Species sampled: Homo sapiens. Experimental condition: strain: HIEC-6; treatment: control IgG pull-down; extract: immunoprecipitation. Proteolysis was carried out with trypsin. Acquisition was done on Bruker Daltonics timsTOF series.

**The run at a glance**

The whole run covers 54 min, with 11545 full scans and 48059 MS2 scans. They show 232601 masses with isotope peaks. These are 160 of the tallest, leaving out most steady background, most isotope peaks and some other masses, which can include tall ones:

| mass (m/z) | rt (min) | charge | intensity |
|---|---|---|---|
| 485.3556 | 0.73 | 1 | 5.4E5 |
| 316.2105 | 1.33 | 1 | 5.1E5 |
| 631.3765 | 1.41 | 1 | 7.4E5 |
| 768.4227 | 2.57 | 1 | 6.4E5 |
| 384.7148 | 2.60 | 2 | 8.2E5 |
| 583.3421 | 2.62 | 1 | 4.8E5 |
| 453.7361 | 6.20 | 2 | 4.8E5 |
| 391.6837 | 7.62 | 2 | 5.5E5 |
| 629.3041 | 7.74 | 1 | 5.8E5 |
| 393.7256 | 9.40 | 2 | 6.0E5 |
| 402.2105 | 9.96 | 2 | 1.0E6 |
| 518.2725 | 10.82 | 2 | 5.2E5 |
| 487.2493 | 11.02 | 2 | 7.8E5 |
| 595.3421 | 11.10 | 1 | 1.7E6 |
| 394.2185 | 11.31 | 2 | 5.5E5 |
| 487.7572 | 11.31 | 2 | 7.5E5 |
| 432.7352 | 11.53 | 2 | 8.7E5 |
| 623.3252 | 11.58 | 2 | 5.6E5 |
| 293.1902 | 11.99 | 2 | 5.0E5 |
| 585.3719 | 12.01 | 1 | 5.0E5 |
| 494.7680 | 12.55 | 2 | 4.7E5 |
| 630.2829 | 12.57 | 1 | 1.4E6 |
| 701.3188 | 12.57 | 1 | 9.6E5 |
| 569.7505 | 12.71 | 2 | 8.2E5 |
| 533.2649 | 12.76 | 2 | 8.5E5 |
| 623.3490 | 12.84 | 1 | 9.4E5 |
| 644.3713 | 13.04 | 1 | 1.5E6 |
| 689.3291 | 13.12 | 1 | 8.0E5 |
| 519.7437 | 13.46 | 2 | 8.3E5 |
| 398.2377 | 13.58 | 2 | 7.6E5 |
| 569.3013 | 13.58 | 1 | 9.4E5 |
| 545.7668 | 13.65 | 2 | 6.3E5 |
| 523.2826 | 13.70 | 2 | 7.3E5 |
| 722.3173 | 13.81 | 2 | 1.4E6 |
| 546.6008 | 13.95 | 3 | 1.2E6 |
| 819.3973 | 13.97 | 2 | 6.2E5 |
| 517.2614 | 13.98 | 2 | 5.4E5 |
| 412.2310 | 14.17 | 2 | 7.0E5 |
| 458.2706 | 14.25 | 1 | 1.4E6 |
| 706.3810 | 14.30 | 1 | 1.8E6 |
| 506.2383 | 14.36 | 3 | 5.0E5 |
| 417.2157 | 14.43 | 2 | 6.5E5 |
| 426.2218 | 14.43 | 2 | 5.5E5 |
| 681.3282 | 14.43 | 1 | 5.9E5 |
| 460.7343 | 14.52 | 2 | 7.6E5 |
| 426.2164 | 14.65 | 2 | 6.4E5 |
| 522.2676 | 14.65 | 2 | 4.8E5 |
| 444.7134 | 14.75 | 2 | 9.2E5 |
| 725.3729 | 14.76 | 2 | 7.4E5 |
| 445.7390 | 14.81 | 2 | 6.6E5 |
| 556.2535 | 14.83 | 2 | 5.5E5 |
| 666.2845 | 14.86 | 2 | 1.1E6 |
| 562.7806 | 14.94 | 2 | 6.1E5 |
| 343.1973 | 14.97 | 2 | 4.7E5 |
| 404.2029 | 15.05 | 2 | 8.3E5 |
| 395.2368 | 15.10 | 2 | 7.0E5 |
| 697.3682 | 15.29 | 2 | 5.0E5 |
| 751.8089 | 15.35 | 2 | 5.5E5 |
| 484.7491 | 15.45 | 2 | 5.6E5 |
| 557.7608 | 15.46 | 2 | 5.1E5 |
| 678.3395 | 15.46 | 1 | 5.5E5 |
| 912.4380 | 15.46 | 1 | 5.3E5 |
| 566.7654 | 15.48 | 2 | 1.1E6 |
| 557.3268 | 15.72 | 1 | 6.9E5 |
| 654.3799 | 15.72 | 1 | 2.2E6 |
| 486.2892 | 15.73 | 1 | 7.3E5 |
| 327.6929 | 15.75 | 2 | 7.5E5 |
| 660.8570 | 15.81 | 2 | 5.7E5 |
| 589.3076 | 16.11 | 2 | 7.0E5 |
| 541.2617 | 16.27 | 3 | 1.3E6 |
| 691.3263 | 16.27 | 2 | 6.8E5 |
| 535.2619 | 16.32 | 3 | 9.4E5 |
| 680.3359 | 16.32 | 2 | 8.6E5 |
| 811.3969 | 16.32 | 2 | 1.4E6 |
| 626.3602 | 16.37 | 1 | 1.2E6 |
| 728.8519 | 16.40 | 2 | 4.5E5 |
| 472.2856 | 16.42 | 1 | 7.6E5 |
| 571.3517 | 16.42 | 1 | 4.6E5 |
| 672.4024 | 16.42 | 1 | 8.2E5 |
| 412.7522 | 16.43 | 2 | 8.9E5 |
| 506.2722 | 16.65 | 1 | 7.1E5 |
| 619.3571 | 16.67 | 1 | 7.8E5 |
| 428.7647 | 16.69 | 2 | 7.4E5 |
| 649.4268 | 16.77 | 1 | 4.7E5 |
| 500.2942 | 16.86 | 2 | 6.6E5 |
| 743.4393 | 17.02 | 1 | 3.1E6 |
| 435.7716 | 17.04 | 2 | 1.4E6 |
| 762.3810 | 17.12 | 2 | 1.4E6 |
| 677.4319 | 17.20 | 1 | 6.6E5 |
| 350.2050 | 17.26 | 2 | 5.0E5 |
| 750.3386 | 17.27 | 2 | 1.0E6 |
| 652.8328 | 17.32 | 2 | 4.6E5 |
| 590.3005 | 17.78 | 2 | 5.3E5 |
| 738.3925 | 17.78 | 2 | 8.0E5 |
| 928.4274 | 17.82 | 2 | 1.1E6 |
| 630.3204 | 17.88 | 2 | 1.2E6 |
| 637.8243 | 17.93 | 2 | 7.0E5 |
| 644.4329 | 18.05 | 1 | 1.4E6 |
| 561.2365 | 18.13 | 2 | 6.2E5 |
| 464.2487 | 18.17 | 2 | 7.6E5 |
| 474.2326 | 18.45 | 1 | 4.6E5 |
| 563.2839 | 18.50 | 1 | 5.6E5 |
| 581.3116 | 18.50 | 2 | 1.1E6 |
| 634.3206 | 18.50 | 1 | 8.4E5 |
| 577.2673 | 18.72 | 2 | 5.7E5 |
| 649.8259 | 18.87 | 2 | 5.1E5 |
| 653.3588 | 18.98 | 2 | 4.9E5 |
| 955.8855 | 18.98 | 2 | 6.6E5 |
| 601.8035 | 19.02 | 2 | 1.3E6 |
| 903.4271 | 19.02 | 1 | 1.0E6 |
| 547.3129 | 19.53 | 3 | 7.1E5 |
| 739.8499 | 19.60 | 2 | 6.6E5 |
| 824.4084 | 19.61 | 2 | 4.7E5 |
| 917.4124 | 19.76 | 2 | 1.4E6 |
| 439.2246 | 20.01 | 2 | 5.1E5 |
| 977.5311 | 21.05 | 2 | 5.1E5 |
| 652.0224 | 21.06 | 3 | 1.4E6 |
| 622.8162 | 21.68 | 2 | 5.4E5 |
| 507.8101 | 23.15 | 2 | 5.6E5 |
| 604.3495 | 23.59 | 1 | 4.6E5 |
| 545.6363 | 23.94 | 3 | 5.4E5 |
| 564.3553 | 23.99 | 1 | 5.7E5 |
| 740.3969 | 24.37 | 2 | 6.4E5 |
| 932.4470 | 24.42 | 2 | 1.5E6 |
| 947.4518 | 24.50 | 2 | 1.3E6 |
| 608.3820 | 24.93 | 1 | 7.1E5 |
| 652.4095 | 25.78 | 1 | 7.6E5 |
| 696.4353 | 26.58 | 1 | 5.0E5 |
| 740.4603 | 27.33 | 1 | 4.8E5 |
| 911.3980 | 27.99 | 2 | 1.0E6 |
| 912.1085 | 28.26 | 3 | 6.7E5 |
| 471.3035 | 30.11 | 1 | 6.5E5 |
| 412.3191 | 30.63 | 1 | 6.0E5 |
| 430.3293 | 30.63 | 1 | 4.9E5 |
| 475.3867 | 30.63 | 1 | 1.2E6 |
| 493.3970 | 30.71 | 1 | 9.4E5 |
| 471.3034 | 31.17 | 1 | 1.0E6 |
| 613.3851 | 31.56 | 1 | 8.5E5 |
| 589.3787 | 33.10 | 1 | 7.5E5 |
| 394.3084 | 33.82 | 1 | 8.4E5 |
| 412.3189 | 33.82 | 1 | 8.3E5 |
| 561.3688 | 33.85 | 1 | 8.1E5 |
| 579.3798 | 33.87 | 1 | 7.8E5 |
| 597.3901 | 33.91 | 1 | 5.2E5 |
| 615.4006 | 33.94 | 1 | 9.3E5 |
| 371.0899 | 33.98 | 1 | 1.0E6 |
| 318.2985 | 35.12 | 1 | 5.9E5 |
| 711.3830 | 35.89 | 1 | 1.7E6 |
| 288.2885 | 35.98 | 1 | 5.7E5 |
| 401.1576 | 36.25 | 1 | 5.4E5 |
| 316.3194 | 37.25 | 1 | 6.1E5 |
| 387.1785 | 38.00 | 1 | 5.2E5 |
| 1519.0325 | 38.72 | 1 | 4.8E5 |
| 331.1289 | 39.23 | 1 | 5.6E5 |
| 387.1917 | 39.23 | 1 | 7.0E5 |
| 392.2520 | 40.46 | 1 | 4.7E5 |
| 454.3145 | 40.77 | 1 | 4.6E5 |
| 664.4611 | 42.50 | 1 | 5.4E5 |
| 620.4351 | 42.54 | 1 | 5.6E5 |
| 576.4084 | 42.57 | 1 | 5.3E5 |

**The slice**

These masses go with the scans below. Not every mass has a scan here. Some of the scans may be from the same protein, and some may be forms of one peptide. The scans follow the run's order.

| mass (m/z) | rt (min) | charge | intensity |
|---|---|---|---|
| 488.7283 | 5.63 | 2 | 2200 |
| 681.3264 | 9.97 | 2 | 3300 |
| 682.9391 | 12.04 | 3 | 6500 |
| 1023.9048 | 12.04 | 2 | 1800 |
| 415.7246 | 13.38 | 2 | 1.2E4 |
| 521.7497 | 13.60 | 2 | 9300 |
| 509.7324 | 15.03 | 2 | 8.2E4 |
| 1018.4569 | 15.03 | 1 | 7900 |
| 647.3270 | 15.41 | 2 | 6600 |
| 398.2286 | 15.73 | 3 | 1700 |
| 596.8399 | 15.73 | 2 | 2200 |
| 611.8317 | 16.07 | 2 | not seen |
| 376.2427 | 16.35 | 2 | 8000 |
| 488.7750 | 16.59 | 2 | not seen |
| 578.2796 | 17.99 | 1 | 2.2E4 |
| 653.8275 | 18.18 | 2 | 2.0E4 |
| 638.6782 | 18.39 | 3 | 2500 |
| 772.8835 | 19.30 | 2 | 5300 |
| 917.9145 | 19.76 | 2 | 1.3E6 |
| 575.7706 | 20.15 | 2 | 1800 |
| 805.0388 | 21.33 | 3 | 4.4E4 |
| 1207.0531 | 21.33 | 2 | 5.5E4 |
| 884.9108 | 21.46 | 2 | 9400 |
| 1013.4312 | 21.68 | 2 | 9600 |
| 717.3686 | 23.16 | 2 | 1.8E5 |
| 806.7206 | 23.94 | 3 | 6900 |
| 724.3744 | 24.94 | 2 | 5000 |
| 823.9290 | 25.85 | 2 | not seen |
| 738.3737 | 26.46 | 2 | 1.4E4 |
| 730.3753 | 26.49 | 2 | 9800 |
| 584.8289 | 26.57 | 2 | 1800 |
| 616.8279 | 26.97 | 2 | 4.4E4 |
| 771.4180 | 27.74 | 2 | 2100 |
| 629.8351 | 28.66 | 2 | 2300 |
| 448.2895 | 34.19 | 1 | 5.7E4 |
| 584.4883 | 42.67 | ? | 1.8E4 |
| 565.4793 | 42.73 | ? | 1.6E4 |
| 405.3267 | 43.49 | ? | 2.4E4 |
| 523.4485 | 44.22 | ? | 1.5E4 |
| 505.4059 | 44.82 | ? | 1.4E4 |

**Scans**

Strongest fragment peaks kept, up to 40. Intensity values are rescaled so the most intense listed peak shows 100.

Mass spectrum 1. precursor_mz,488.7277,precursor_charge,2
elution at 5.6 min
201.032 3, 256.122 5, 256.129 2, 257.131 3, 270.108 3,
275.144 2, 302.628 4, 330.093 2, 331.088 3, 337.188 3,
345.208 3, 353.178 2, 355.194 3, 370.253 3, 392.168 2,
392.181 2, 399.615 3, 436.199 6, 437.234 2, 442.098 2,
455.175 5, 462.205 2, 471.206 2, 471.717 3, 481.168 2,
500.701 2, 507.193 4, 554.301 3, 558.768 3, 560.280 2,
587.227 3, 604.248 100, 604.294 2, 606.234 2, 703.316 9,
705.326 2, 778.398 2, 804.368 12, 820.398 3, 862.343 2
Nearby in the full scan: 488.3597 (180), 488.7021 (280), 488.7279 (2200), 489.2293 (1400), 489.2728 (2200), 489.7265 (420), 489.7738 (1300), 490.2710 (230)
Fragment assignments: 392.168 is y3, 507.193 is y4, 604.248 is y5, 302.628 is y5²⁺, 703.316 is y6, 804.368 is y7, 587.227 is y5-NH3, 256.129 is b3-H2O, 355.194 is b4-H2O, 270.108 is int(PDG)
Match: ATTVPDGC(+57.02)R (high)
Source protein: Retinoic acid-induced protein 3 (GPRC5A, Q8NFJ5)

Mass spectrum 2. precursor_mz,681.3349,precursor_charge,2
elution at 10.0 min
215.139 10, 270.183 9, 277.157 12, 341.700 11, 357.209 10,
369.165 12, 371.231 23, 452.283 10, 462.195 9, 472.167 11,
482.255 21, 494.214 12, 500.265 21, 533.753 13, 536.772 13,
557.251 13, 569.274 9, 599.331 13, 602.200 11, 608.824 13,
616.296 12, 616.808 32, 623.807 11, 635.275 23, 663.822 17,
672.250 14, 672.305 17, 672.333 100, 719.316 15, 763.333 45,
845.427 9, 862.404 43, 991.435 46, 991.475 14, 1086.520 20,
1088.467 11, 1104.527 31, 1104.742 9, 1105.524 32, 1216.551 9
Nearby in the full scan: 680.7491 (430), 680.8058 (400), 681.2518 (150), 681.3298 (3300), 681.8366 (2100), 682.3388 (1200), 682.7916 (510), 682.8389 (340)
Fragment assignments: 635.275 is y5, 763.333 is y6, 862.404 is y7, 991.435 is y8, 1104.527 is y9, 616.808 is y10²⁺, 371.231 is b3, 500.265 is b4, 599.331 is b5, 1086.520 is b9, 482.255 is b4-H2O, 672.333 is precursor-H2O²⁺, 1105.524 is y9 iso1
Match: EKLEVQC(+57.02)QAEK (high)
Source protein: A-kinase anchor protein 9 (AKAP9, Q99996)

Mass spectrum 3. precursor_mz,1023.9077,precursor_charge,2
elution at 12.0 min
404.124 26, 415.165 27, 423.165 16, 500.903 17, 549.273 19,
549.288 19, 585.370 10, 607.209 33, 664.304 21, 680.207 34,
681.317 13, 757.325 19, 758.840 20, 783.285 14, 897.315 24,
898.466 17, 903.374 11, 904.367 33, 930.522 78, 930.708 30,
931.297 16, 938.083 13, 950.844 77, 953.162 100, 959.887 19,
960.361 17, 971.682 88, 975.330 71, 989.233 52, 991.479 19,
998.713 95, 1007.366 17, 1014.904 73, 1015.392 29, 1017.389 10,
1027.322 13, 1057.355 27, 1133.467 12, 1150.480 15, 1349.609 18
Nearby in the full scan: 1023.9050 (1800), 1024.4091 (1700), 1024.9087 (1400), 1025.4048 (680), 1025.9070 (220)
Fragment assignments: 549.288 is y4, 664.304 is y5, 1150.480 is y9, 1349.609 is y11, 404.124 is b3, 897.315 is b7, 1057.355 is b8, 950.844 is b15²⁺, 1133.467 is y9-NH3, 680.207 is b5-H2O, 1014.904 is precursor-H2O²⁺, 1015.392 is precursor-NH3²⁺, 423.165 is int(MYQ)
Match: ENC(+57.02)MYQAC(+57.02)PTQDC(+57.02)NKK (fairly high)
Source protein: Replication protein A 70 kDa DNA-binding subunit (RPA1, P27694)

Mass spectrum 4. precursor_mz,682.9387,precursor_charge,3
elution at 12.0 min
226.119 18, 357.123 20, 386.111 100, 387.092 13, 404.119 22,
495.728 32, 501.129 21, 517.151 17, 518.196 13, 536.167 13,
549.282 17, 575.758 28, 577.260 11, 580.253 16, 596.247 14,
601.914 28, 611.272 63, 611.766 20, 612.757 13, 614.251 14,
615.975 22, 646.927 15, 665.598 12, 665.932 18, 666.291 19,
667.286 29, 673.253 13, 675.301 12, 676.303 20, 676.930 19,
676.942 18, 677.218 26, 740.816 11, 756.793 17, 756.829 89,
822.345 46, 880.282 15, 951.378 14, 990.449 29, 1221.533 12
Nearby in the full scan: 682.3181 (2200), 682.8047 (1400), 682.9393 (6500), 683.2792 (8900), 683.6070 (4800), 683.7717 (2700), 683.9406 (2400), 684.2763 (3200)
Fragment assignments: 549.282 is y4, 990.449 is y8, 495.728 is y8²⁺, 575.758 is y9²⁺, 1221.533 is y10, 611.272 is y10²⁺, 675.301 is y11²⁺, 756.829 is y12²⁺, 822.345 is y13²⁺, 601.914 is y14³⁺, 404.119 is b3, 666.291 is y11-H2O²⁺, 386.111 is b3-H2O, 387.092 is b3-NH3, 517.151 is b4-H2O, 880.282 is b7-NH3, 676.942 is precursor-H2O³⁺
Match: ENC(+57.02)MYQAC(+57.02)PTQDC(+57.02)NKK (fairly high)
Source protein: Replication protein A 70 kDa DNA-binding subunit (RPA1, P27694)

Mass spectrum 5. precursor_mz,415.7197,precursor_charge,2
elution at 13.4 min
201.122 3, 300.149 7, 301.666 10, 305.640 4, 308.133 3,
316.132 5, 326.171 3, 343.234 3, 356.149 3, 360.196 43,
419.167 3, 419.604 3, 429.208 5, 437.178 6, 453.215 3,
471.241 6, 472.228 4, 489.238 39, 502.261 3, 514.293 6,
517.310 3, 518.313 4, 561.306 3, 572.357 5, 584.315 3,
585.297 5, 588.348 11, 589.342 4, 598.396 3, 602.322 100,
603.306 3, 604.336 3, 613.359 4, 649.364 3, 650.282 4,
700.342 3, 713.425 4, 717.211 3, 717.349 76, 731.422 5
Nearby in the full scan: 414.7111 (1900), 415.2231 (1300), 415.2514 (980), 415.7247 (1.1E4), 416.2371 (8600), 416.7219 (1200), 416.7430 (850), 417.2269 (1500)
Fragment assignments: 360.196 is y3, 489.238 is y4, 602.322 is y5, 301.666 is y5²⁺, 717.349 is y6, 471.241 is b4, 584.315 is y5-H2O, 585.297 is y5-NH3, 201.122 is a2
Match: LDLEGQR (fairly high)
Source protein: A-kinase anchor protein 9 (AKAP9, Q99996)

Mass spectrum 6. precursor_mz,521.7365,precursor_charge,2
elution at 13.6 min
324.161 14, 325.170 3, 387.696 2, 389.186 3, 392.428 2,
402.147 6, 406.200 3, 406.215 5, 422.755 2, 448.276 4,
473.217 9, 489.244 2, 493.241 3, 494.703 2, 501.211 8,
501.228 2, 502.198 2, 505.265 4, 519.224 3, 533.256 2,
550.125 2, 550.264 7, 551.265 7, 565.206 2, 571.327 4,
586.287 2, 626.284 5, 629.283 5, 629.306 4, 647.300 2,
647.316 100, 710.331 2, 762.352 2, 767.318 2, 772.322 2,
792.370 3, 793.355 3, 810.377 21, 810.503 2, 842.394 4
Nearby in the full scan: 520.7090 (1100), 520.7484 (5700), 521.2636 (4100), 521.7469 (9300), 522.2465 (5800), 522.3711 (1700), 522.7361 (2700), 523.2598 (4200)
Fragment assignments: 493.241 is y4, 550.264 is y5, 647.316 is y6, 324.161 is y6²⁺, 810.377 is y7, 389.186 is y3-NH3, 629.306 is y6-H2O, 792.370 is y7-H2O, 793.355 is y7-NH3, 501.211 is int(PGSC(+57.02)V)
Match: TMYPGSC(+57.02)VK (high)
Source protein: A-kinase anchor protein 9 (AKAP9, Q99996)

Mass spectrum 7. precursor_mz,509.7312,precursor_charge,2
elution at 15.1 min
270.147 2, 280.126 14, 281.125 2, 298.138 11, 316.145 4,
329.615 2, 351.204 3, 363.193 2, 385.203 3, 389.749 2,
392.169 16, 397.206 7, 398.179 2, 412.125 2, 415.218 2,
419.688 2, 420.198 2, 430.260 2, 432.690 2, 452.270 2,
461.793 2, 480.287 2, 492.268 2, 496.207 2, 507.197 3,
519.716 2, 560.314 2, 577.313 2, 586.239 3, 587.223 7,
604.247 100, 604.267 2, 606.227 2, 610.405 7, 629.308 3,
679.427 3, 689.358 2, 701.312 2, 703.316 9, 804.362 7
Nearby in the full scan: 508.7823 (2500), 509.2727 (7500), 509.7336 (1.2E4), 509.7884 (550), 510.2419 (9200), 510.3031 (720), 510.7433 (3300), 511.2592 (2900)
Relative to scan 1, the neutral mass is about 42.01 Da heavier. Shared peaks include that scan's y3, y4, y5, y6 and y7.
Fragment assignments: 392.169 is y3, 507.197 is y4, 604.247 is y5, 703.316 is y6, 804.362 is y7, 316.145 is b3, 415.218 is b4, 586.239 is y5-H2O, 587.223 is y5-NH3, 298.138 is b3-H2O, 397.206 is b4-H2O
Match: (+42.01)-ATTVPDGC(+57.02)R (high)
Source protein: Retinoic acid-induced protein 3 (GPRC5A, Q8NFJ5)

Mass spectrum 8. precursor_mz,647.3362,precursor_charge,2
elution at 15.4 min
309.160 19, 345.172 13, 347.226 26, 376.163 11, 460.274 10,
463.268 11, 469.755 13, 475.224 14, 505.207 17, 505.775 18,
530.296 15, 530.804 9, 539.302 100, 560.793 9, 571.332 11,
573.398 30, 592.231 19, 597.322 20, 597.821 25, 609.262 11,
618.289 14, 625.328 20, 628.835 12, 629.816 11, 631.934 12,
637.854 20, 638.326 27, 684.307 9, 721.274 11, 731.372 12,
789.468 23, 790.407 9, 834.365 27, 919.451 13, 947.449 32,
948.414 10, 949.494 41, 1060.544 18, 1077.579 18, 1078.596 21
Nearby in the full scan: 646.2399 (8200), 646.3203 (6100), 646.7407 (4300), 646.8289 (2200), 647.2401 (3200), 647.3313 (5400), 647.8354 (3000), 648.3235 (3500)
Fragment assignments: 347.226 is y3, 573.398 is y5, 789.468 is y7, 949.494 is y8, 1077.579 is y9, 539.302 is y9²⁺, 345.172 is b3, 505.207 is b4, 592.231 is b5, 721.274 is b6, 834.365 is b7, 947.449 is b8, 1060.544 is b9, 530.296 is y9-H2O²⁺, 919.451 is a8, 638.326 is precursor-H2O²⁺, 376.163 is int(KC(+57.02)S)
Match: TDKC(+57.02)SELLLSK (high)
Source protein: A-kinase anchor protein 9 (AKAP9, Q99996)

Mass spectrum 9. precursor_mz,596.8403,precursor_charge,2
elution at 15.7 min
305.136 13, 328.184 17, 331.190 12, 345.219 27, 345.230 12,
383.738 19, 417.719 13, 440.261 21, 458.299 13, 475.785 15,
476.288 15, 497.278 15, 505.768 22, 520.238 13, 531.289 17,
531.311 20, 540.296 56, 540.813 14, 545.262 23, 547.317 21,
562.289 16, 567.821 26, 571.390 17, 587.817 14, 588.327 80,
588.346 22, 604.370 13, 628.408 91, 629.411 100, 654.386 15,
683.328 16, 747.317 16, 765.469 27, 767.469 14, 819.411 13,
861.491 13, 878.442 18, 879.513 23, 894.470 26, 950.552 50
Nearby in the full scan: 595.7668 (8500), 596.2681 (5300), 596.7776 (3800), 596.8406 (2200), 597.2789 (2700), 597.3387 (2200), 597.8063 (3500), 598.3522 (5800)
Fragment assignments: 345.230 is y3, 571.390 is y5, 628.408 is y6, 765.469 is y7, 879.513 is y8, 440.261 is y8²⁺, 950.552 is y9, 475.785 is y9²⁺, 540.296 is y10²⁺, 531.289 is y10-H2O²⁺, 588.327 is precursor-NH3²⁺, 476.288 is y9²⁺ iso1
Match: LEANHGLLVAR (high)
Source protein: Caveolae-associated protein 3 (CAVIN3, Q969G5)

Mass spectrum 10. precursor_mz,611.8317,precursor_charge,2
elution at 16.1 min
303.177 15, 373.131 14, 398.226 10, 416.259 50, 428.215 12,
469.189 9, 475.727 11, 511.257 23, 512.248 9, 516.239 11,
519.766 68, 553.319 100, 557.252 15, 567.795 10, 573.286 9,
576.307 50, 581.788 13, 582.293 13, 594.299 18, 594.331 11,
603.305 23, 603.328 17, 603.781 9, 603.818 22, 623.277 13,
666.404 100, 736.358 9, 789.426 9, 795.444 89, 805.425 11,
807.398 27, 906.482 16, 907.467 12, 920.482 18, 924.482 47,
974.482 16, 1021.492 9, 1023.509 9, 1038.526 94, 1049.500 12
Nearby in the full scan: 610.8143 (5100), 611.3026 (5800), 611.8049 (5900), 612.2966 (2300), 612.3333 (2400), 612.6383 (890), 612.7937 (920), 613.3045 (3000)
Fragment assignments: 303.177 is y2, 416.259 is y3, 553.319 is y4, 666.404 is y5, 795.444 is y6, 398.226 is y6²⁺, 924.482 is y7, 1038.526 is y8, 519.766 is y8²⁺, 576.307 is y9²⁺, 428.215 is b4, 557.252 is b5, 807.398 is b7, 920.482 is b8, 906.482 is y7-H2O, 907.467 is y7-NH3, 1021.492 is y8-NH3, 511.257 is y8-NH3²⁺, 567.795 is y9-NH3²⁺, 603.328 is precursor-NH3²⁺
Match: ALNEELHLQR (fairly high)
Source protein: A-kinase anchor protein 9 (AKAP9, Q99996)

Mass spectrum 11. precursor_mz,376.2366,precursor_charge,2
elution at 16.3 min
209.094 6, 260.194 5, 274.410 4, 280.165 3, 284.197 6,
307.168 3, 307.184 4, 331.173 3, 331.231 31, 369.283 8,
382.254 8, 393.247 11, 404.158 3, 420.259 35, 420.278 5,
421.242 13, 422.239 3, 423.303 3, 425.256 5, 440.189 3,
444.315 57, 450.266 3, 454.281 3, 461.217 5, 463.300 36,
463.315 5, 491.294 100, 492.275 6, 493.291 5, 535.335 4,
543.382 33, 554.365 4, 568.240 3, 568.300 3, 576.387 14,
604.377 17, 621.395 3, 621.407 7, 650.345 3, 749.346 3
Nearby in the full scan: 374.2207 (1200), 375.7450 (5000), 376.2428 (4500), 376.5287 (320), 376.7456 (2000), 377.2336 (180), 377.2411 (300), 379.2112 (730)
Fragment assignments: 260.194 is y2, 331.231 is y3, 444.315 is y4, 543.382 is y5, 209.094 is b2, 421.242 is b4, 492.275 is b5, 280.165 is a3, 393.247 is a4, 284.197 is int(VLA)
Match: (-17.03)-QPVLAIK (fairly high)
Source protein: Replication protein A 70 kDa DNA-binding subunit (RPA1, P27694)

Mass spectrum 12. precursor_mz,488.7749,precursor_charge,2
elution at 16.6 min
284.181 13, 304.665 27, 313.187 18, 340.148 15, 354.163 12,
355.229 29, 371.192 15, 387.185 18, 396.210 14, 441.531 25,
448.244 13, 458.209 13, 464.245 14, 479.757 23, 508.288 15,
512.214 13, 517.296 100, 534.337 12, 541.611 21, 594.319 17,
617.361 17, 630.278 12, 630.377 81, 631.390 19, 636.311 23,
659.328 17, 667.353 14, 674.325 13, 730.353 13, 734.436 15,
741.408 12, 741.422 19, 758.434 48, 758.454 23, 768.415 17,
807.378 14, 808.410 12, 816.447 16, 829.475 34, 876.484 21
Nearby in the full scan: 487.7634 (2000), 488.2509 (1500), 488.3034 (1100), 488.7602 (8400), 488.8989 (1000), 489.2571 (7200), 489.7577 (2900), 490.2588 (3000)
Fragment assignments: 517.296 is y4, 630.377 is y5, 758.434 is y6, 829.475 is y7, 387.185 is y3-NH3, 741.408 is y6-NH3, 313.187 is int(AQI), 371.192 is int(IQE)
Match: FAQIIQEK (high)
Source protein: A-kinase anchor protein 9 (AKAP9, Q99996)

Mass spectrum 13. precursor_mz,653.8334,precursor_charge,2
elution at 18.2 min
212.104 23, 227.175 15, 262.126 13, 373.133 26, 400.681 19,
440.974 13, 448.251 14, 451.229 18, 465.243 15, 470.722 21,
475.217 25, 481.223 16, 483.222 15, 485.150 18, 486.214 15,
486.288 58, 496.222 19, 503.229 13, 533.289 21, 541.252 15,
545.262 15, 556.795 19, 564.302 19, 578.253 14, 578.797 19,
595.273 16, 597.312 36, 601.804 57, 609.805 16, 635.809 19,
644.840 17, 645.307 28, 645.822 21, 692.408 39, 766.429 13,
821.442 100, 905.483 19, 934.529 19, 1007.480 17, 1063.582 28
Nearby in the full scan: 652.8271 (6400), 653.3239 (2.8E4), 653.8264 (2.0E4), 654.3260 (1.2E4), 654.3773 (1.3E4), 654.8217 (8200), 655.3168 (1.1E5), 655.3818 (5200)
Fragment assignments: 451.229 is y3, 564.302 is y4, 692.408 is y5, 821.442 is y6, 934.529 is y7, 1063.582 is y8, 373.133 is b3, 486.214 is b4, 644.840 is precursor-H2O²⁺, 645.307 is precursor-NH3²⁺
Match: NEEIEKLEFR (high)
Source protein: A-kinase anchor protein 9 (AKAP9, Q99996)

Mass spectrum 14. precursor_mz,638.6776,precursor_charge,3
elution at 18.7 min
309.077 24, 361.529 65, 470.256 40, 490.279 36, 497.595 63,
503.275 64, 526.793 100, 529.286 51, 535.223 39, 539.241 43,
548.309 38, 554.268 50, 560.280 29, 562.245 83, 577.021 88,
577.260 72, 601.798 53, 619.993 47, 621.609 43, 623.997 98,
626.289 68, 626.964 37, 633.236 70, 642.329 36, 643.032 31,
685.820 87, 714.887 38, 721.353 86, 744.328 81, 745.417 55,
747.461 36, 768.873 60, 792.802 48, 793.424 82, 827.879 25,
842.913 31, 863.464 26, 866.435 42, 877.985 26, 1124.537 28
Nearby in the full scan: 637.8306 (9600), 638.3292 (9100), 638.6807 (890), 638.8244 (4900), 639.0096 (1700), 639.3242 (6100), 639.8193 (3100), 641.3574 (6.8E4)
Fragment assignments: none made
Match: no peptide assigned

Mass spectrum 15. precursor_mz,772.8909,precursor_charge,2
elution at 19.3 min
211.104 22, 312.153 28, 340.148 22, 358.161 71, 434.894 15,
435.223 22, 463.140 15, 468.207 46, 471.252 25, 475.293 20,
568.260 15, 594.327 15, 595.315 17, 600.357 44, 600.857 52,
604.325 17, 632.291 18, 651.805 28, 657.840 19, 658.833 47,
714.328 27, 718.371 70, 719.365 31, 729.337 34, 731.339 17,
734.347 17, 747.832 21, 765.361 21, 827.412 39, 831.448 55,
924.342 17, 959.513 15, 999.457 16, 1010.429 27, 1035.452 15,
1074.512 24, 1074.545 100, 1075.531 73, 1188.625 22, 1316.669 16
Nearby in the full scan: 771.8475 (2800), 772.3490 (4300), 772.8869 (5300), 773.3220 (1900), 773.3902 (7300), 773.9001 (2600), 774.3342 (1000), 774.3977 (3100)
Fragment assignments: 475.293 is y4, 604.325 is y5, 718.371 is y6, 831.448 is y7, 959.513 is y8, 1074.545 is y9, 594.327 is y10²⁺, 1316.669 is y11, 658.833 is y11²⁺, 358.161 is b3, 471.252 is b4, 714.328 is b6, 827.412 is b7, 211.104 is b2-H2O, 340.148 is b3-H2O, 568.260 is b5-H2O
Match: EVEIDQLNEQVTK (high)
Source protein: A-kinase anchor protein 9 (AKAP9, Q99996)

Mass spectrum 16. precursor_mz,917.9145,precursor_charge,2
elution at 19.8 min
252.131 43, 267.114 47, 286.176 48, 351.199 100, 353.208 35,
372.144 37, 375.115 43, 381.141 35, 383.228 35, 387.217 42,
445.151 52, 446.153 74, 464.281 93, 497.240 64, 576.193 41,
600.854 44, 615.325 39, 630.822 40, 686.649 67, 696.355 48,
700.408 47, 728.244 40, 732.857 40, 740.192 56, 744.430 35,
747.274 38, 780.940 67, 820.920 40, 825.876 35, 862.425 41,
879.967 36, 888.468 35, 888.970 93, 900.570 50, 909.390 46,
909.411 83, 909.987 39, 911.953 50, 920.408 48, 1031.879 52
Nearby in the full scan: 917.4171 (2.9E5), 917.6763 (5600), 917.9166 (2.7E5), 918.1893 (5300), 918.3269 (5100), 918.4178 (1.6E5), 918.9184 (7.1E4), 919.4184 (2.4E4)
Fragment assignments: 351.199 is y3, 464.281 is y4, 700.408 is y6, 445.151 is b4, 576.193 is b5, 909.390 is precursor-NH3²⁺, 372.144 is int(QDQ)
Match: (+42.01)-ESDAMSTQDQHVLFGK (low)
Source protein: A-kinase anchor protein 9 (AKAP9, Q99996), if the peptide is right

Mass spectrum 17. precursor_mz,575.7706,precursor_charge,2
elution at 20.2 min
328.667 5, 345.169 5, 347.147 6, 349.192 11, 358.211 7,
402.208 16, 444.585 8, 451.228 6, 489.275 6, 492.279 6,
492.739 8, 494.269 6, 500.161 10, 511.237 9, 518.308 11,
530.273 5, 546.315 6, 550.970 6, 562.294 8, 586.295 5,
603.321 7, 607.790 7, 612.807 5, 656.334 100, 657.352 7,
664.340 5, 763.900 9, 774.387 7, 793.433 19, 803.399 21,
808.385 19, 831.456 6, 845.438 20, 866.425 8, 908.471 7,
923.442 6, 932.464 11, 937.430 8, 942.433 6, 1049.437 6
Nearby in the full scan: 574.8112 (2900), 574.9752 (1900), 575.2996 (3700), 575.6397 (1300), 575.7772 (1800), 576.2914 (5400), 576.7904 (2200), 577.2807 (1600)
Fragment assignments: 774.387 is y6, 845.438 is y7, 932.464 is y8
Match: SMSAEDLLER (fairly high)
Source protein: Protein Shroom3 (SHROOM3, Q8TF72)

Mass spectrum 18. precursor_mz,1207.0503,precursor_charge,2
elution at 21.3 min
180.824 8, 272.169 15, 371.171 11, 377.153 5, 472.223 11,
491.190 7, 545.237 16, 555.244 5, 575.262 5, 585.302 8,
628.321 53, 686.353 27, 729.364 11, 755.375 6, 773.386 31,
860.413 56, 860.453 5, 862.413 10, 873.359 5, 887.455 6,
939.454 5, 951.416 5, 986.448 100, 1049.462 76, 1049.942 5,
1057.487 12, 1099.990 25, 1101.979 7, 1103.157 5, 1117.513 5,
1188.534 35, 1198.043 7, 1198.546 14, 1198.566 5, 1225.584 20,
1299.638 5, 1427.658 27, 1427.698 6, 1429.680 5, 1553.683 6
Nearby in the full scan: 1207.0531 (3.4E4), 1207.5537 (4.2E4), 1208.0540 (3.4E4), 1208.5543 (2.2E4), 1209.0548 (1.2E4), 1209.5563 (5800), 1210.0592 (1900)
Fragment assignments: 272.169 is y2, 628.321 is y5, 729.364 is y6, 986.448 is y8, 1057.487 is y9, 1225.584 is y11, 1553.683 is y14, 1049.462 is y19²⁺, 1099.990 is y20²⁺, 686.353 is b6, 773.386 is b7, 860.413 is b8, 1117.513 is b10, 1188.534 is b11, 1427.658 is b14, 755.375 is b7-H2O, 939.454 is b9-H2O, 1198.043 is precursor-H2O²⁺, 1198.546 is precursor-NH3²⁺, 371.171 is int(PC(+57.02)I), 472.223 is int(ITPC(+57.02)), 545.237 is int(PC(+57.02)ISS)
Match: TITPC(+57.02)ISSPC(+57.02)APAAPC(+57.02)TPC(+57.02)VPR (high)

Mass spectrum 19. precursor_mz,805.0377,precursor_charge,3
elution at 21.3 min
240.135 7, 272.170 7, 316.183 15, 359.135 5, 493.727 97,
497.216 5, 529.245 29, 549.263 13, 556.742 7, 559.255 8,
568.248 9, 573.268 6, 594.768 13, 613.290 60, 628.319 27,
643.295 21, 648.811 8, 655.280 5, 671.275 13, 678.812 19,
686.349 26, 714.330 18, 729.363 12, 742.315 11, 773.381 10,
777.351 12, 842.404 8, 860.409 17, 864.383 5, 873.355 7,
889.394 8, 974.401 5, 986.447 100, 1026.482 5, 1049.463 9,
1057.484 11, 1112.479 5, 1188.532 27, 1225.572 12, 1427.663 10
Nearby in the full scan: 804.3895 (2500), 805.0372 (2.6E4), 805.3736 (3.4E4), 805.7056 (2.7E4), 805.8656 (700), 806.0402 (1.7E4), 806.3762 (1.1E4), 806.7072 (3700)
Same neutral mass as scan 18, at another charge and at about the same time. Shared peaks include that scan's b14, y2, y5, y6, y8, y9, y11 and y19²⁺.
Fragment assignments: 272.170 is y2, 628.319 is y5, 729.363 is y6, 889.394 is y7, 986.447 is y8, 493.727 is y8²⁺, 1057.484 is y9, 529.245 is y9²⁺, 1225.572 is y11, 613.290 is y11²⁺, 648.811 is y12²⁺, 777.351 is y14²⁺, 864.383 is y16²⁺, 1049.463 is y19²⁺, 316.183 is b3, 573.268 is b5, 686.349 is b6, 773.381 is b7, 860.409 is b8, 1188.532 is b11, 1427.663 is b14, 842.404 is b8-H2O, 240.135 is int(APA), 359.135 is int(TPC(+57.02)), 497.216 is int(PC(+57.02)APA), 568.248 is int(PC(+57.02)APAA)
Match: TITPC(+57.02)ISSPC(+57.02)APAAPC(+57.02)TPC(+57.02)VPR (high)

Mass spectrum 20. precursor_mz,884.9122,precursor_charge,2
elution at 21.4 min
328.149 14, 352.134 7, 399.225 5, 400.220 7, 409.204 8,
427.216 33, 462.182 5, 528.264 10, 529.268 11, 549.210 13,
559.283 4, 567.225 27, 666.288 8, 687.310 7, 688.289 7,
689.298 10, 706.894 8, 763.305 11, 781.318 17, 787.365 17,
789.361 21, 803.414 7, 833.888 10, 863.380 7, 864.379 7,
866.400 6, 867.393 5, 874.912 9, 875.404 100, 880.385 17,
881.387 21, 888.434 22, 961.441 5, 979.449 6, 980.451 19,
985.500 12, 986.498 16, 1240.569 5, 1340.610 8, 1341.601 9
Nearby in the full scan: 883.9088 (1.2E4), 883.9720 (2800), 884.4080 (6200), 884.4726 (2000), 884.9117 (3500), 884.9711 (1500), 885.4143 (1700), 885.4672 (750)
Fragment assignments: 980.451 is y8, 875.404 is b7
Match: RRSEC(+57.02)VSEM(+15.99)LDLEK isolated at M+1 (very low); else TPGRTSSTLSEDQM(+15.99)SR (very low)
More than one peptide fits the precursor and some of the fragments.
Source protein: Breast cancer metastasis-suppressor 1 (BRMS1, Q9HCU9), if the peptide is right

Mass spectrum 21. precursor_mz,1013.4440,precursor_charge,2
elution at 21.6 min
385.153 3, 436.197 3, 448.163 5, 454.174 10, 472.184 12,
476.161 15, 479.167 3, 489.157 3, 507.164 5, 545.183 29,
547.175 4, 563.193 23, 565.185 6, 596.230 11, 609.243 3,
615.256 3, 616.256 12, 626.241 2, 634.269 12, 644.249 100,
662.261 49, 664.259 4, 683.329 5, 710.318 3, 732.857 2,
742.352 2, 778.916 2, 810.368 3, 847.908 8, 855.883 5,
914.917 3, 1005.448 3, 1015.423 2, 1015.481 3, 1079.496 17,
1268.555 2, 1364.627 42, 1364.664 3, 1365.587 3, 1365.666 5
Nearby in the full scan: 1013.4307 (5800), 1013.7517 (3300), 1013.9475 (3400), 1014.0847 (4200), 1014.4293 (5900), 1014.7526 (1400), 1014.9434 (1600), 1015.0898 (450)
Fragment assignments: 436.197 is y4, 596.230 is y5, 810.368 is y7, 1079.496 is y10, 1364.627 is y13, 855.883 is y16²⁺, 476.161 is b3, 563.193 is b4, 662.261 is b5, 545.183 is b4-H2O, 644.249 is b5-H2O, 448.163 is a3, 634.269 is a5, 507.164 is int(C(+57.02)C(+57.02)SV)
Match: (+42.01)-LC(+57.02)C(+57.02)SVPTSPATTIC(+57.02)SSDK (low)

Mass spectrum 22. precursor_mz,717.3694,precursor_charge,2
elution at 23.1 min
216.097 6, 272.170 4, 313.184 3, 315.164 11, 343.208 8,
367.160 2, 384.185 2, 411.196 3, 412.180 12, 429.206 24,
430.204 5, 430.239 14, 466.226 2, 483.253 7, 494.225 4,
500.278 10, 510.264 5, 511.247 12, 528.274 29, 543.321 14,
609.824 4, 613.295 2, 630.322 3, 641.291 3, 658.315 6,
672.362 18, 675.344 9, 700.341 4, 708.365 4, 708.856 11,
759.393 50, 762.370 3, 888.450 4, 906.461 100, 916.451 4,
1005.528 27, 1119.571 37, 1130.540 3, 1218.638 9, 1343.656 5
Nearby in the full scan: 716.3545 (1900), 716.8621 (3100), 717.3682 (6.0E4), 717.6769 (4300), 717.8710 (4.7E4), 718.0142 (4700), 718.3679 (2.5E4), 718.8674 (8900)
Fragment assignments: 272.170 is y2, 343.208 is y3, 430.239 is y4, 543.321 is y5, 672.362 is y6, 759.393 is y7, 906.461 is y8, 1005.528 is y9, 1119.571 is y10, 1218.638 is y11, 609.824 is y11²⁺, 216.097 is b2, 315.164 is b3, 429.206 is b4, 528.274 is b5, 675.344 is b6, 762.370 is b7, 888.450 is y8-H2O, 411.196 is b4-H2O, 412.180 is b4-NH3, 510.264 is b5-H2O, 511.247 is b5-NH3, 658.315 is b6-NH3, 500.278 is a5, 708.365 is precursor-H2O²⁺, 708.856 is precursor-NH3²⁺, 313.184 is int(VNV)
Match: TNVNVFSELSAPR (high)
Source protein: Retinoic acid-induced protein 3 (GPRC5A, Q8NFJ5)

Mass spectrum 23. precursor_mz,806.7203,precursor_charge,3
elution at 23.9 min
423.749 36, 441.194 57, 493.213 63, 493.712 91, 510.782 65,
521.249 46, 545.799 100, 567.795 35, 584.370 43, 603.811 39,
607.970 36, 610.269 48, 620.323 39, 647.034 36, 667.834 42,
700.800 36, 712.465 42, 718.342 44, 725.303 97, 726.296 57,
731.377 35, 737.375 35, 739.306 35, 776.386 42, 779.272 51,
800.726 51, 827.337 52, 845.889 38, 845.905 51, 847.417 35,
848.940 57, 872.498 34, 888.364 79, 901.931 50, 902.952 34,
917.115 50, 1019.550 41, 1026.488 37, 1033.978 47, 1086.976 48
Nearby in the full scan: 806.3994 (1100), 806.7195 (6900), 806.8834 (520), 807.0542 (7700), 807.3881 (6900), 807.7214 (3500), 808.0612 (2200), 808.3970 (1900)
Fragment assignments: 584.370 is y5, 712.465 is y6, 872.498 is y7, 1019.550 is y8, 545.799 is y9²⁺, 667.834 is y11²⁺, 847.417 is y14²⁺, 610.269 is b5, 725.303 is b6, 888.364 is b7, 493.213 is b8²⁺, 1086.976 is b18²⁺, 800.726 is precursor-H2O³⁺, 441.194 is int(PVED)
Match: (-17.03)-QRNPMDYPVEDAFC(+57.02)KPQLVK (high)
Source protein: Retinoic acid-induced protein 3 (GPRC5A, Q8NFJ5)

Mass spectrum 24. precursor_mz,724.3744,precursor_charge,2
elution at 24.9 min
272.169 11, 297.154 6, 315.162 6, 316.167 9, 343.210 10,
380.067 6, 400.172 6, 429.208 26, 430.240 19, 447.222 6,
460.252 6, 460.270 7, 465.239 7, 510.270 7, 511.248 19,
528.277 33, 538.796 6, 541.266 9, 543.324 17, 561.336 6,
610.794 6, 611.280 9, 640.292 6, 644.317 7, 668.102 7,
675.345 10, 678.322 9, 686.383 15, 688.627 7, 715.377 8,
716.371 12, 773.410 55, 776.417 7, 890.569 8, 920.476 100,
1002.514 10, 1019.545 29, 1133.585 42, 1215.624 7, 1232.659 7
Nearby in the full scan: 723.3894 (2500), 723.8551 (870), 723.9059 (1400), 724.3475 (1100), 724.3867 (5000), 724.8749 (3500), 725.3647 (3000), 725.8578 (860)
Against scan 22, the neutral mass is about 14.01 Da heavier. The peaks in common include scan 22's b3, b4, b5, b6, y2, y3, y4 and y5. Moved by the same mass: scan 22's y6 to 686.383, y7 to 773.410, y8 to 920.476, y9 to 1019.545, y10 to 1133.585.
Fragment assignments: 272.169 is y2, 343.210 is y3, 430.240 is y4, 543.324 is y5, 686.383 is y6, 773.410 is y7, 920.476 is y8, 1019.545 is y9, 510.270 is y9²⁺, 1133.585 is y10, 1232.659 is y11, 315.162 is b3, 429.208 is b4, 528.277 is b5, 675.345 is b6, 1002.514 is y9-NH3, 1215.624 is y11-NH3, 297.154 is b3-H2O, 511.248 is b5-NH3, 715.377 is precursor-H2O²⁺, 460.252 is int(VNVF)
Match: TNVNVFSE(+14.02)LSAPR (fairly high)
Source protein: Retinoic acid-induced protein 3 (GPRC5A, Q8NFJ5)

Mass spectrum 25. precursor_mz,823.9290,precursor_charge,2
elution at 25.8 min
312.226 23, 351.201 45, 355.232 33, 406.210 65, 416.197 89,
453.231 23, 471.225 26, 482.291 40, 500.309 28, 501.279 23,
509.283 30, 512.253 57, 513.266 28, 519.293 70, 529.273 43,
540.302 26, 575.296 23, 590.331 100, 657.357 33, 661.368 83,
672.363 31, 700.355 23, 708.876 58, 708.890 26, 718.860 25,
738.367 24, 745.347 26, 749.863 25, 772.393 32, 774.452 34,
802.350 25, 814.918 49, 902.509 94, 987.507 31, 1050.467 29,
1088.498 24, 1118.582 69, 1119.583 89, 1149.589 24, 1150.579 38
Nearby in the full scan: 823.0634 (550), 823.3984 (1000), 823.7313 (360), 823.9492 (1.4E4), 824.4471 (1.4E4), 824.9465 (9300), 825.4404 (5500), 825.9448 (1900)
Fragment assignments: 406.210 is y3, 519.293 is y4, 590.331 is y5, 661.368 is y6, 774.452 is y7, 902.509 is y9, 1118.582 is y11, 708.876 is y14²⁺, 416.197 is b4, 529.273 is b5, 745.347 is b7, 512.253 is b5-NH3, 814.918 is precursor-H2O²⁺, 1119.583 is y11 iso1
Match: MVGQLSEGAIAAIMQK (high)
Source protein: Replication protein A 70 kDa DNA-binding subunit (RPA1, P27694)

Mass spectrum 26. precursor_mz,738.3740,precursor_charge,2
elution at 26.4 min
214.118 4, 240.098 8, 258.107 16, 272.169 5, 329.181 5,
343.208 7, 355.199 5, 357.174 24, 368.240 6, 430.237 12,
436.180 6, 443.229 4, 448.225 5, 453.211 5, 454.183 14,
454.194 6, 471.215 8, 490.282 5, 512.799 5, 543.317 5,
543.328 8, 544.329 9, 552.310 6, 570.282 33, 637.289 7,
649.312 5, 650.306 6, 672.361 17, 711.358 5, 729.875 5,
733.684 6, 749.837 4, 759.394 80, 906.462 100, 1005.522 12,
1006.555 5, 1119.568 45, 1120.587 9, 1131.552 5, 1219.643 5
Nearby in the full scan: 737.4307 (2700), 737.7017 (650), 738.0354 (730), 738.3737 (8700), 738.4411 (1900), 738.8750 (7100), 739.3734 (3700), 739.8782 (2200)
Compared with scan 22, the neutral mass is about 42.01 Da heavier. Shared peaks include that scan's y3, y4, y5, y6, y7, y8, y9 and y10. Shifted by that mass: scan 22's b2 to 258.107, b3 to 357.174, b4 to 471.215, b5 to 570.282.
Fragment assignments: 272.169 is y2, 343.208 is y3, 430.237 is y4, 543.328 is y5, 672.361 is y6, 759.394 is y7, 906.462 is y8, 1005.522 is y9, 1119.568 is y10, 258.107 is b2, 357.174 is b3, 471.215 is b4, 570.282 is b5, 240.098 is b2-H2O, 453.211 is b4-H2O, 454.194 is b4-NH3, 329.181 is a3, 214.118 is int(NV)
Match: (+42.01)-TNVNVFSELSAPR (fairly high)
Source protein: Retinoic acid-induced protein 3 (GPRC5A, Q8NFJ5)

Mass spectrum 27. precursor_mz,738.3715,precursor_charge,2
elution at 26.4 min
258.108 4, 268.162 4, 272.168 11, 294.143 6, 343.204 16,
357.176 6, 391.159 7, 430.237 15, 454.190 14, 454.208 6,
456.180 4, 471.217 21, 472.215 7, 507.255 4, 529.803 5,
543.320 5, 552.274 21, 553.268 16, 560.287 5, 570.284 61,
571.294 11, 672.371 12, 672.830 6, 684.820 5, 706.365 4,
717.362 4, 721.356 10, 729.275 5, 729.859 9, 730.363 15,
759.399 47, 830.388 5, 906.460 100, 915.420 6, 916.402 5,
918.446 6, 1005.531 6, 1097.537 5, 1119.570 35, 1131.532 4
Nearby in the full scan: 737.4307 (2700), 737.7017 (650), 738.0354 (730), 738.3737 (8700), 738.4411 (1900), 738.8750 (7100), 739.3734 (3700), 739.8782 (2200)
The same precursor as scan 26 and at about the same time. Shared peaks include that scan's y3, y4, y5, y6, y7, y8, y9 and y10.
Fragment assignments: 272.168 is y2, 343.204 is y3, 430.237 is y4, 543.320 is y5, 672.371 is y6, 759.399 is y7, 906.460 is y8, 1005.531 is y9, 1119.570 is y10, 560.287 is y10²⁺, 258.108 is b2, 357.176 is b3, 471.217 is b4, 570.284 is b5, 717.362 is b6, 454.190 is b4-NH3, 552.274 is b5-H2O, 553.268 is b5-NH3, 915.420 is b8-H2O, 916.402 is b8-NH3, 729.859 is precursor-NH3²⁺, 730.363 is precursor-NH3²⁺ iso1
Match: (+42.01)-TNVNVFSELSAPR (medium)
Source protein: Retinoic acid-induced protein 3 (GPRC5A, Q8NFJ5), if the peptide is right

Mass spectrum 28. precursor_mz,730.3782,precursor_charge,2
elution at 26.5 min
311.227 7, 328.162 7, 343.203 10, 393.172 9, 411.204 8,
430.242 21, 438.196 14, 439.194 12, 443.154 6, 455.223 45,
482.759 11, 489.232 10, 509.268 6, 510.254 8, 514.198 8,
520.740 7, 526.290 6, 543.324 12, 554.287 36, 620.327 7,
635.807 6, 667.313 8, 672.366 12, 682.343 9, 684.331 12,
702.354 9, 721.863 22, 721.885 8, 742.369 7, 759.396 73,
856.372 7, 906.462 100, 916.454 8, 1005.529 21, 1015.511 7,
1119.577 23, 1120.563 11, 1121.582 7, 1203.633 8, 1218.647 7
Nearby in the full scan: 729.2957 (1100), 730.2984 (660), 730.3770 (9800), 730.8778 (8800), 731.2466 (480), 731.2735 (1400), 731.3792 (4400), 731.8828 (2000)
Compared with scan 22, this peptide measures about 26.02 Da heavier. Recurring here: that scan's y4, y5, y6, y7, y8, y9, y10 and y11. Moved by the same mass: scan 22's b4 to 455.223, b5 to 554.287.
Fragment assignments: 343.203 is y3, 430.242 is y4, 543.324 is y5, 672.366 is y6, 759.396 is y7, 906.462 is y8, 1005.529 is y9, 1119.577 is y10, 1218.647 is y11, 455.223 is b4, 554.287 is b5, 526.290 is y5-NH3, 742.369 is y7-NH3, 438.196 is b4-NH3, 684.331 is b6-NH3, 721.863 is precursor-NH3²⁺, 328.162 is int(NVN)
Match: (+26.02)-TNVNVFSELSAPR (fairly high)
Source protein: Retinoic acid-induced protein 3 (GPRC5A, Q8NFJ5)

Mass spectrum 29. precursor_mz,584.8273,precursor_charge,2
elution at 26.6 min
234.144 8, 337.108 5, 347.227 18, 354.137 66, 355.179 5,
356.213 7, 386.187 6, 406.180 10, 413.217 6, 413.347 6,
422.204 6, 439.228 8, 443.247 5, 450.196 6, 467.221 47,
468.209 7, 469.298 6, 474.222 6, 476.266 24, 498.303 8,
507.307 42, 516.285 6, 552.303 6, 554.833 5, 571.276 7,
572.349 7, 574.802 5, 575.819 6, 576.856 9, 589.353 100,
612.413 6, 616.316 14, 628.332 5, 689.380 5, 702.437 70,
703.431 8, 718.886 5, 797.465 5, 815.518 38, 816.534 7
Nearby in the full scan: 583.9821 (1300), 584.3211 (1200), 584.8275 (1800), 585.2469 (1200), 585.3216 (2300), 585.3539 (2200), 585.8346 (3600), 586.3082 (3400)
Fragment assignments: 234.144 is y2, 347.227 is y3, 476.266 is y4, 589.353 is y5, 702.437 is y6, 815.518 is y7, 354.137 is b3, 467.221 is b4, 337.108 is b3-NH3, 450.196 is b4-NH3, 439.228 is a4, 575.819 is precursor-H2O²⁺, 443.247 is int(LEIS), 469.298 is int(LILE)
Match: (-17.03)-QNQLILEISK (high)
Source protein: A-kinase anchor protein 9 (AKAP9, Q99996)

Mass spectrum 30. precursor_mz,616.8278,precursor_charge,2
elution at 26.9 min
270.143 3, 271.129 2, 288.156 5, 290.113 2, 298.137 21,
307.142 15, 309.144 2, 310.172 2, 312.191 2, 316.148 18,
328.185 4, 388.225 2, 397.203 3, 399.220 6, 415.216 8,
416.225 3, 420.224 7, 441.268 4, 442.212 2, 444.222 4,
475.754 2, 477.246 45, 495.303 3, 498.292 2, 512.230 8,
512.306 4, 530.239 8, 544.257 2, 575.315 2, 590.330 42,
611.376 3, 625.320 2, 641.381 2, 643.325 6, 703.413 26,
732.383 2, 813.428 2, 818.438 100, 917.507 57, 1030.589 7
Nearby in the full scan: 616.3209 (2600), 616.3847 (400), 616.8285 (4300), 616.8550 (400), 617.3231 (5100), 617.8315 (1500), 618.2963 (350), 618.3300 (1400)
Fragment assignments: 307.142 is y2, 420.224 is y3, 477.246 is y4, 590.330 is y5, 703.413 is y6, 818.438 is y7, 917.507 is y8, 1030.589 is y9, 316.148 is b3, 415.216 is b4, 530.239 is b5, 643.325 is b6, 813.428 is b8, 290.113 is y2-NH3, 298.137 is b3-H2O, 397.203 is b4-H2O, 512.230 is b5-H2O, 625.320 is b6-H2O, 288.156 is a3, 328.185 is int(LVD), 399.220 is int(DIIG), 441.268 is int(LVDI), 444.222 is int(IGIC(+57.02))
Match: DSLVDIIGIC(+57.02)K (high)
Source protein: Replication protein A 70 kDa DNA-binding subunit (RPA1, P27694)

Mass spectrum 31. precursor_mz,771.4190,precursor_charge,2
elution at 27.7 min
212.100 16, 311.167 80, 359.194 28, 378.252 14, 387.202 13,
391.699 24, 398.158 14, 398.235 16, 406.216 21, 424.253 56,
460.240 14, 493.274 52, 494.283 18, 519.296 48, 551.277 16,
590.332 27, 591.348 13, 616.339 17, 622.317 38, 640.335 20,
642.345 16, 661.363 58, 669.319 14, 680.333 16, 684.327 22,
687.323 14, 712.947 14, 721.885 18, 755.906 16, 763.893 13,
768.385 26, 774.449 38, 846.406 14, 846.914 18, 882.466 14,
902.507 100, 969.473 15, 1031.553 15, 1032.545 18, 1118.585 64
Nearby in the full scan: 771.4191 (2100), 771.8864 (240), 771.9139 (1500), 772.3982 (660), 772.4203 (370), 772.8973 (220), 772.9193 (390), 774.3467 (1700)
Compared with scan 25, the neutral mass is about 105.02 Da lighter. Shared peaks include that scan's y3, y4, y5, y6, y7, y9 and y11. Moved by the same mass: scan 25's b5 to 424.253 (b4 here), b7 to 640.335 (b6 here).
Fragment assignments: 406.216 is y3, 519.296 is y4, 590.332 is y5, 661.363 is y6, 774.449 is y7, 902.507 is y9, 1031.553 is y10, 1118.585 is y11, 616.339 is y12²⁺, 311.167 is b3, 424.253 is b4, 640.335 is b6, 768.385 is b8, 551.277 is y11-NH3²⁺, 493.274 is b5-H2O, 622.317 is b6-H2O, 680.333 is b7-NH3, 387.202 is int(AAIM)
Match: (+26.02)-VGQLSEGAIAAIMQK (fairly high)
Source protein: Replication protein A 70 kDa DNA-binding subunit (RPA1, P27694)

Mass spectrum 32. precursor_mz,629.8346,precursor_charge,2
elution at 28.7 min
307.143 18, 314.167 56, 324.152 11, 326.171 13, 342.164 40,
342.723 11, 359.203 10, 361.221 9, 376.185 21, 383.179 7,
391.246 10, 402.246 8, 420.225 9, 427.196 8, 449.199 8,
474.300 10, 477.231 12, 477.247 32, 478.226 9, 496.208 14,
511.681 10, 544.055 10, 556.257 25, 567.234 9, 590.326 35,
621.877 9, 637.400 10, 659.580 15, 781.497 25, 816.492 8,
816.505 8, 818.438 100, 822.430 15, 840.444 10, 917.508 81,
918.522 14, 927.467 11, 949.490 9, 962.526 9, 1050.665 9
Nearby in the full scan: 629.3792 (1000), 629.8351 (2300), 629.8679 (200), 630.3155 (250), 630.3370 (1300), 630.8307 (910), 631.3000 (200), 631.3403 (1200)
Against scan 30, the neutral mass is about 26.01 Da heavier. Shared peaks include that scan's y2, y3, y4, y5, y7 and y8. Shifted by that mass: that scan's b3 to 342.164, b5 to 556.257.
Fragment assignments: 307.143 is y2, 420.225 is y3, 477.247 is y4, 590.326 is y5, 818.438 is y7, 917.508 is y8, 342.164 is b3, 556.257 is b5, 324.152 is b3-H2O, 314.167 is a3
Match: (+26.02)-DSLVDIIGIC(+57.02)K (fairly high)
Source protein: Replication protein A 70 kDa DNA-binding subunit (RPA1, P27694)

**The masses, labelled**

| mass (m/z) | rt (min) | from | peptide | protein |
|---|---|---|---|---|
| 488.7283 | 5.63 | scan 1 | ATTVPDGC(+57.02)R | GPRC5A |
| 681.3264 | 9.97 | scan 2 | EKLEVQC(+57.02)QAEK | AKAP9 |
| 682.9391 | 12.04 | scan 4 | ENC(+57.02)MYQAC(+57.02)PTQDC(+57.02)NKK | RPA1 |
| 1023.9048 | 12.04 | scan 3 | ENC(+57.02)MYQAC(+57.02)PTQDC(+57.02)NKK | RPA1 |
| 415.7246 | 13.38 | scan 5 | LDLEGQR | AKAP9 |
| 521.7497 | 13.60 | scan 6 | TMYPGSC(+57.02)VK | AKAP9 |
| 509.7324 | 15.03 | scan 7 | (+42.01)-ATTVPDGC(+57.02)R | GPRC5A |
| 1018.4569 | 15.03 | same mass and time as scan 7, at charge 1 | (+42.01)-ATTVPDGC(+57.02)R | GPRC5A |
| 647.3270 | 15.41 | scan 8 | TDKC(+57.02)SELLLSK | AKAP9 |
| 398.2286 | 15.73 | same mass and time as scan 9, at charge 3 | LEANHGLLVAR | CAVIN3 |
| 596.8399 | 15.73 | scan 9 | LEANHGLLVAR | CAVIN3 |
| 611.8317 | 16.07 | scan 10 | ALNEELHLQR | AKAP9 |
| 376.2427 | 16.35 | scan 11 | (-17.03)-QPVLAIK | RPA1 |
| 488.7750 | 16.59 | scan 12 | FAQIIQEK | AKAP9 |
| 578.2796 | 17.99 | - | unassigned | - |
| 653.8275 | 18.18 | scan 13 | NEEIEKLEFR | AKAP9 |
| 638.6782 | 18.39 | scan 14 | unassigned | - |
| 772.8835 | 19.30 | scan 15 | EVEIDQLNEQVTK | AKAP9 |
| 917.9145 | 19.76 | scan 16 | (+42.01)-ESDAMSTQDQHVLFGK (only a guess) | AKAP9, if the peptide is right |
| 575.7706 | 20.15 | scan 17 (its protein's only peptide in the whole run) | SMSAEDLLER | SHROOM3 (rests on one peptide) |
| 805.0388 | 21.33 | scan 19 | TITPC(+57.02)ISSPC(+57.02)APAAPC(+57.02)TPC(+57.02)VPR | - |
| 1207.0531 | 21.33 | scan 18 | TITPC(+57.02)ISSPC(+57.02)APAAPC(+57.02)TPC(+57.02)VPR | - |
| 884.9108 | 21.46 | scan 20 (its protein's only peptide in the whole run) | RRSEC(+57.02)VSEM(+15.99)LDLEK isolated at M+1 (only a guess) | BRMS1, if the peptide is right (rests on one peptide) |
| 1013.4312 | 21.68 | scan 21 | (+42.01)-LC(+57.02)C(+57.02)SVPTSPATTIC(+57.02)SSDK (only a guess) | - |
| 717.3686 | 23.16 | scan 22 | TNVNVFSELSAPR | GPRC5A |
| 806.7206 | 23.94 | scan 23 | (-17.03)-QRNPMDYPVEDAFC(+57.02)KPQLVK | GPRC5A |
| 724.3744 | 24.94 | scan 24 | TNVNVFSE(+14.02)LSAPR | GPRC5A |
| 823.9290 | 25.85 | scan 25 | MVGQLSEGAIAAIMQK | RPA1 |
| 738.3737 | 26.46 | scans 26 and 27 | (+42.01)-TNVNVFSELSAPR | GPRC5A |
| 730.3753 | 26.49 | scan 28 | (+26.02)-TNVNVFSELSAPR | GPRC5A |
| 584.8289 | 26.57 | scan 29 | (-17.03)-QNQLILEISK | AKAP9 |
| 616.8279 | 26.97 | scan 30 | DSLVDIIGIC(+57.02)K | RPA1 |
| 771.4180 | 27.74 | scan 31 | (+26.02)-VGQLSEGAIAAIMQK | RPA1 |
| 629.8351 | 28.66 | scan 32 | (+26.02)-DSLVDIIGIC(+57.02)K | RPA1 |
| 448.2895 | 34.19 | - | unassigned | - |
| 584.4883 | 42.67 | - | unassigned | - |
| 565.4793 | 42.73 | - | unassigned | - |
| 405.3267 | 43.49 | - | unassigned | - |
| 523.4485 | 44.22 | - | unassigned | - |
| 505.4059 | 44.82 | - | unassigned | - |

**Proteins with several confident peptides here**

- Scans 1, 7, 22, 23, 24, 26 and 28: 3 peptides of Retinoic acid-induced protein 3 (GPRC5A, Q8NFJ5). These scans cover residues 2-10, 160-172 and 271-290 of its 357 residues. Scan 27 may belong here too.
- Scans 2, 5, 6, 8, 10, 12, 13, 15 and 29: 9 peptides of A-kinase anchor protein 9 (AKAP9, Q99996). These scans cover residues 692-701, 895-904, 1399-1407, 2004-2014, 2122-2132, 2143-2152, 2283-2303 and 3429-3435 of its 3907 residues. Scan 16 may belong here too.
- Scans 3, 4, 11, 25, 30, 31 and 32: 5 peptides of Replication protein A 70 kDa DNA-binding subunit (RPA1, P27694). These scans cover residues 1-16, 314-324, 373-379 and 474-489 of its 616 residues.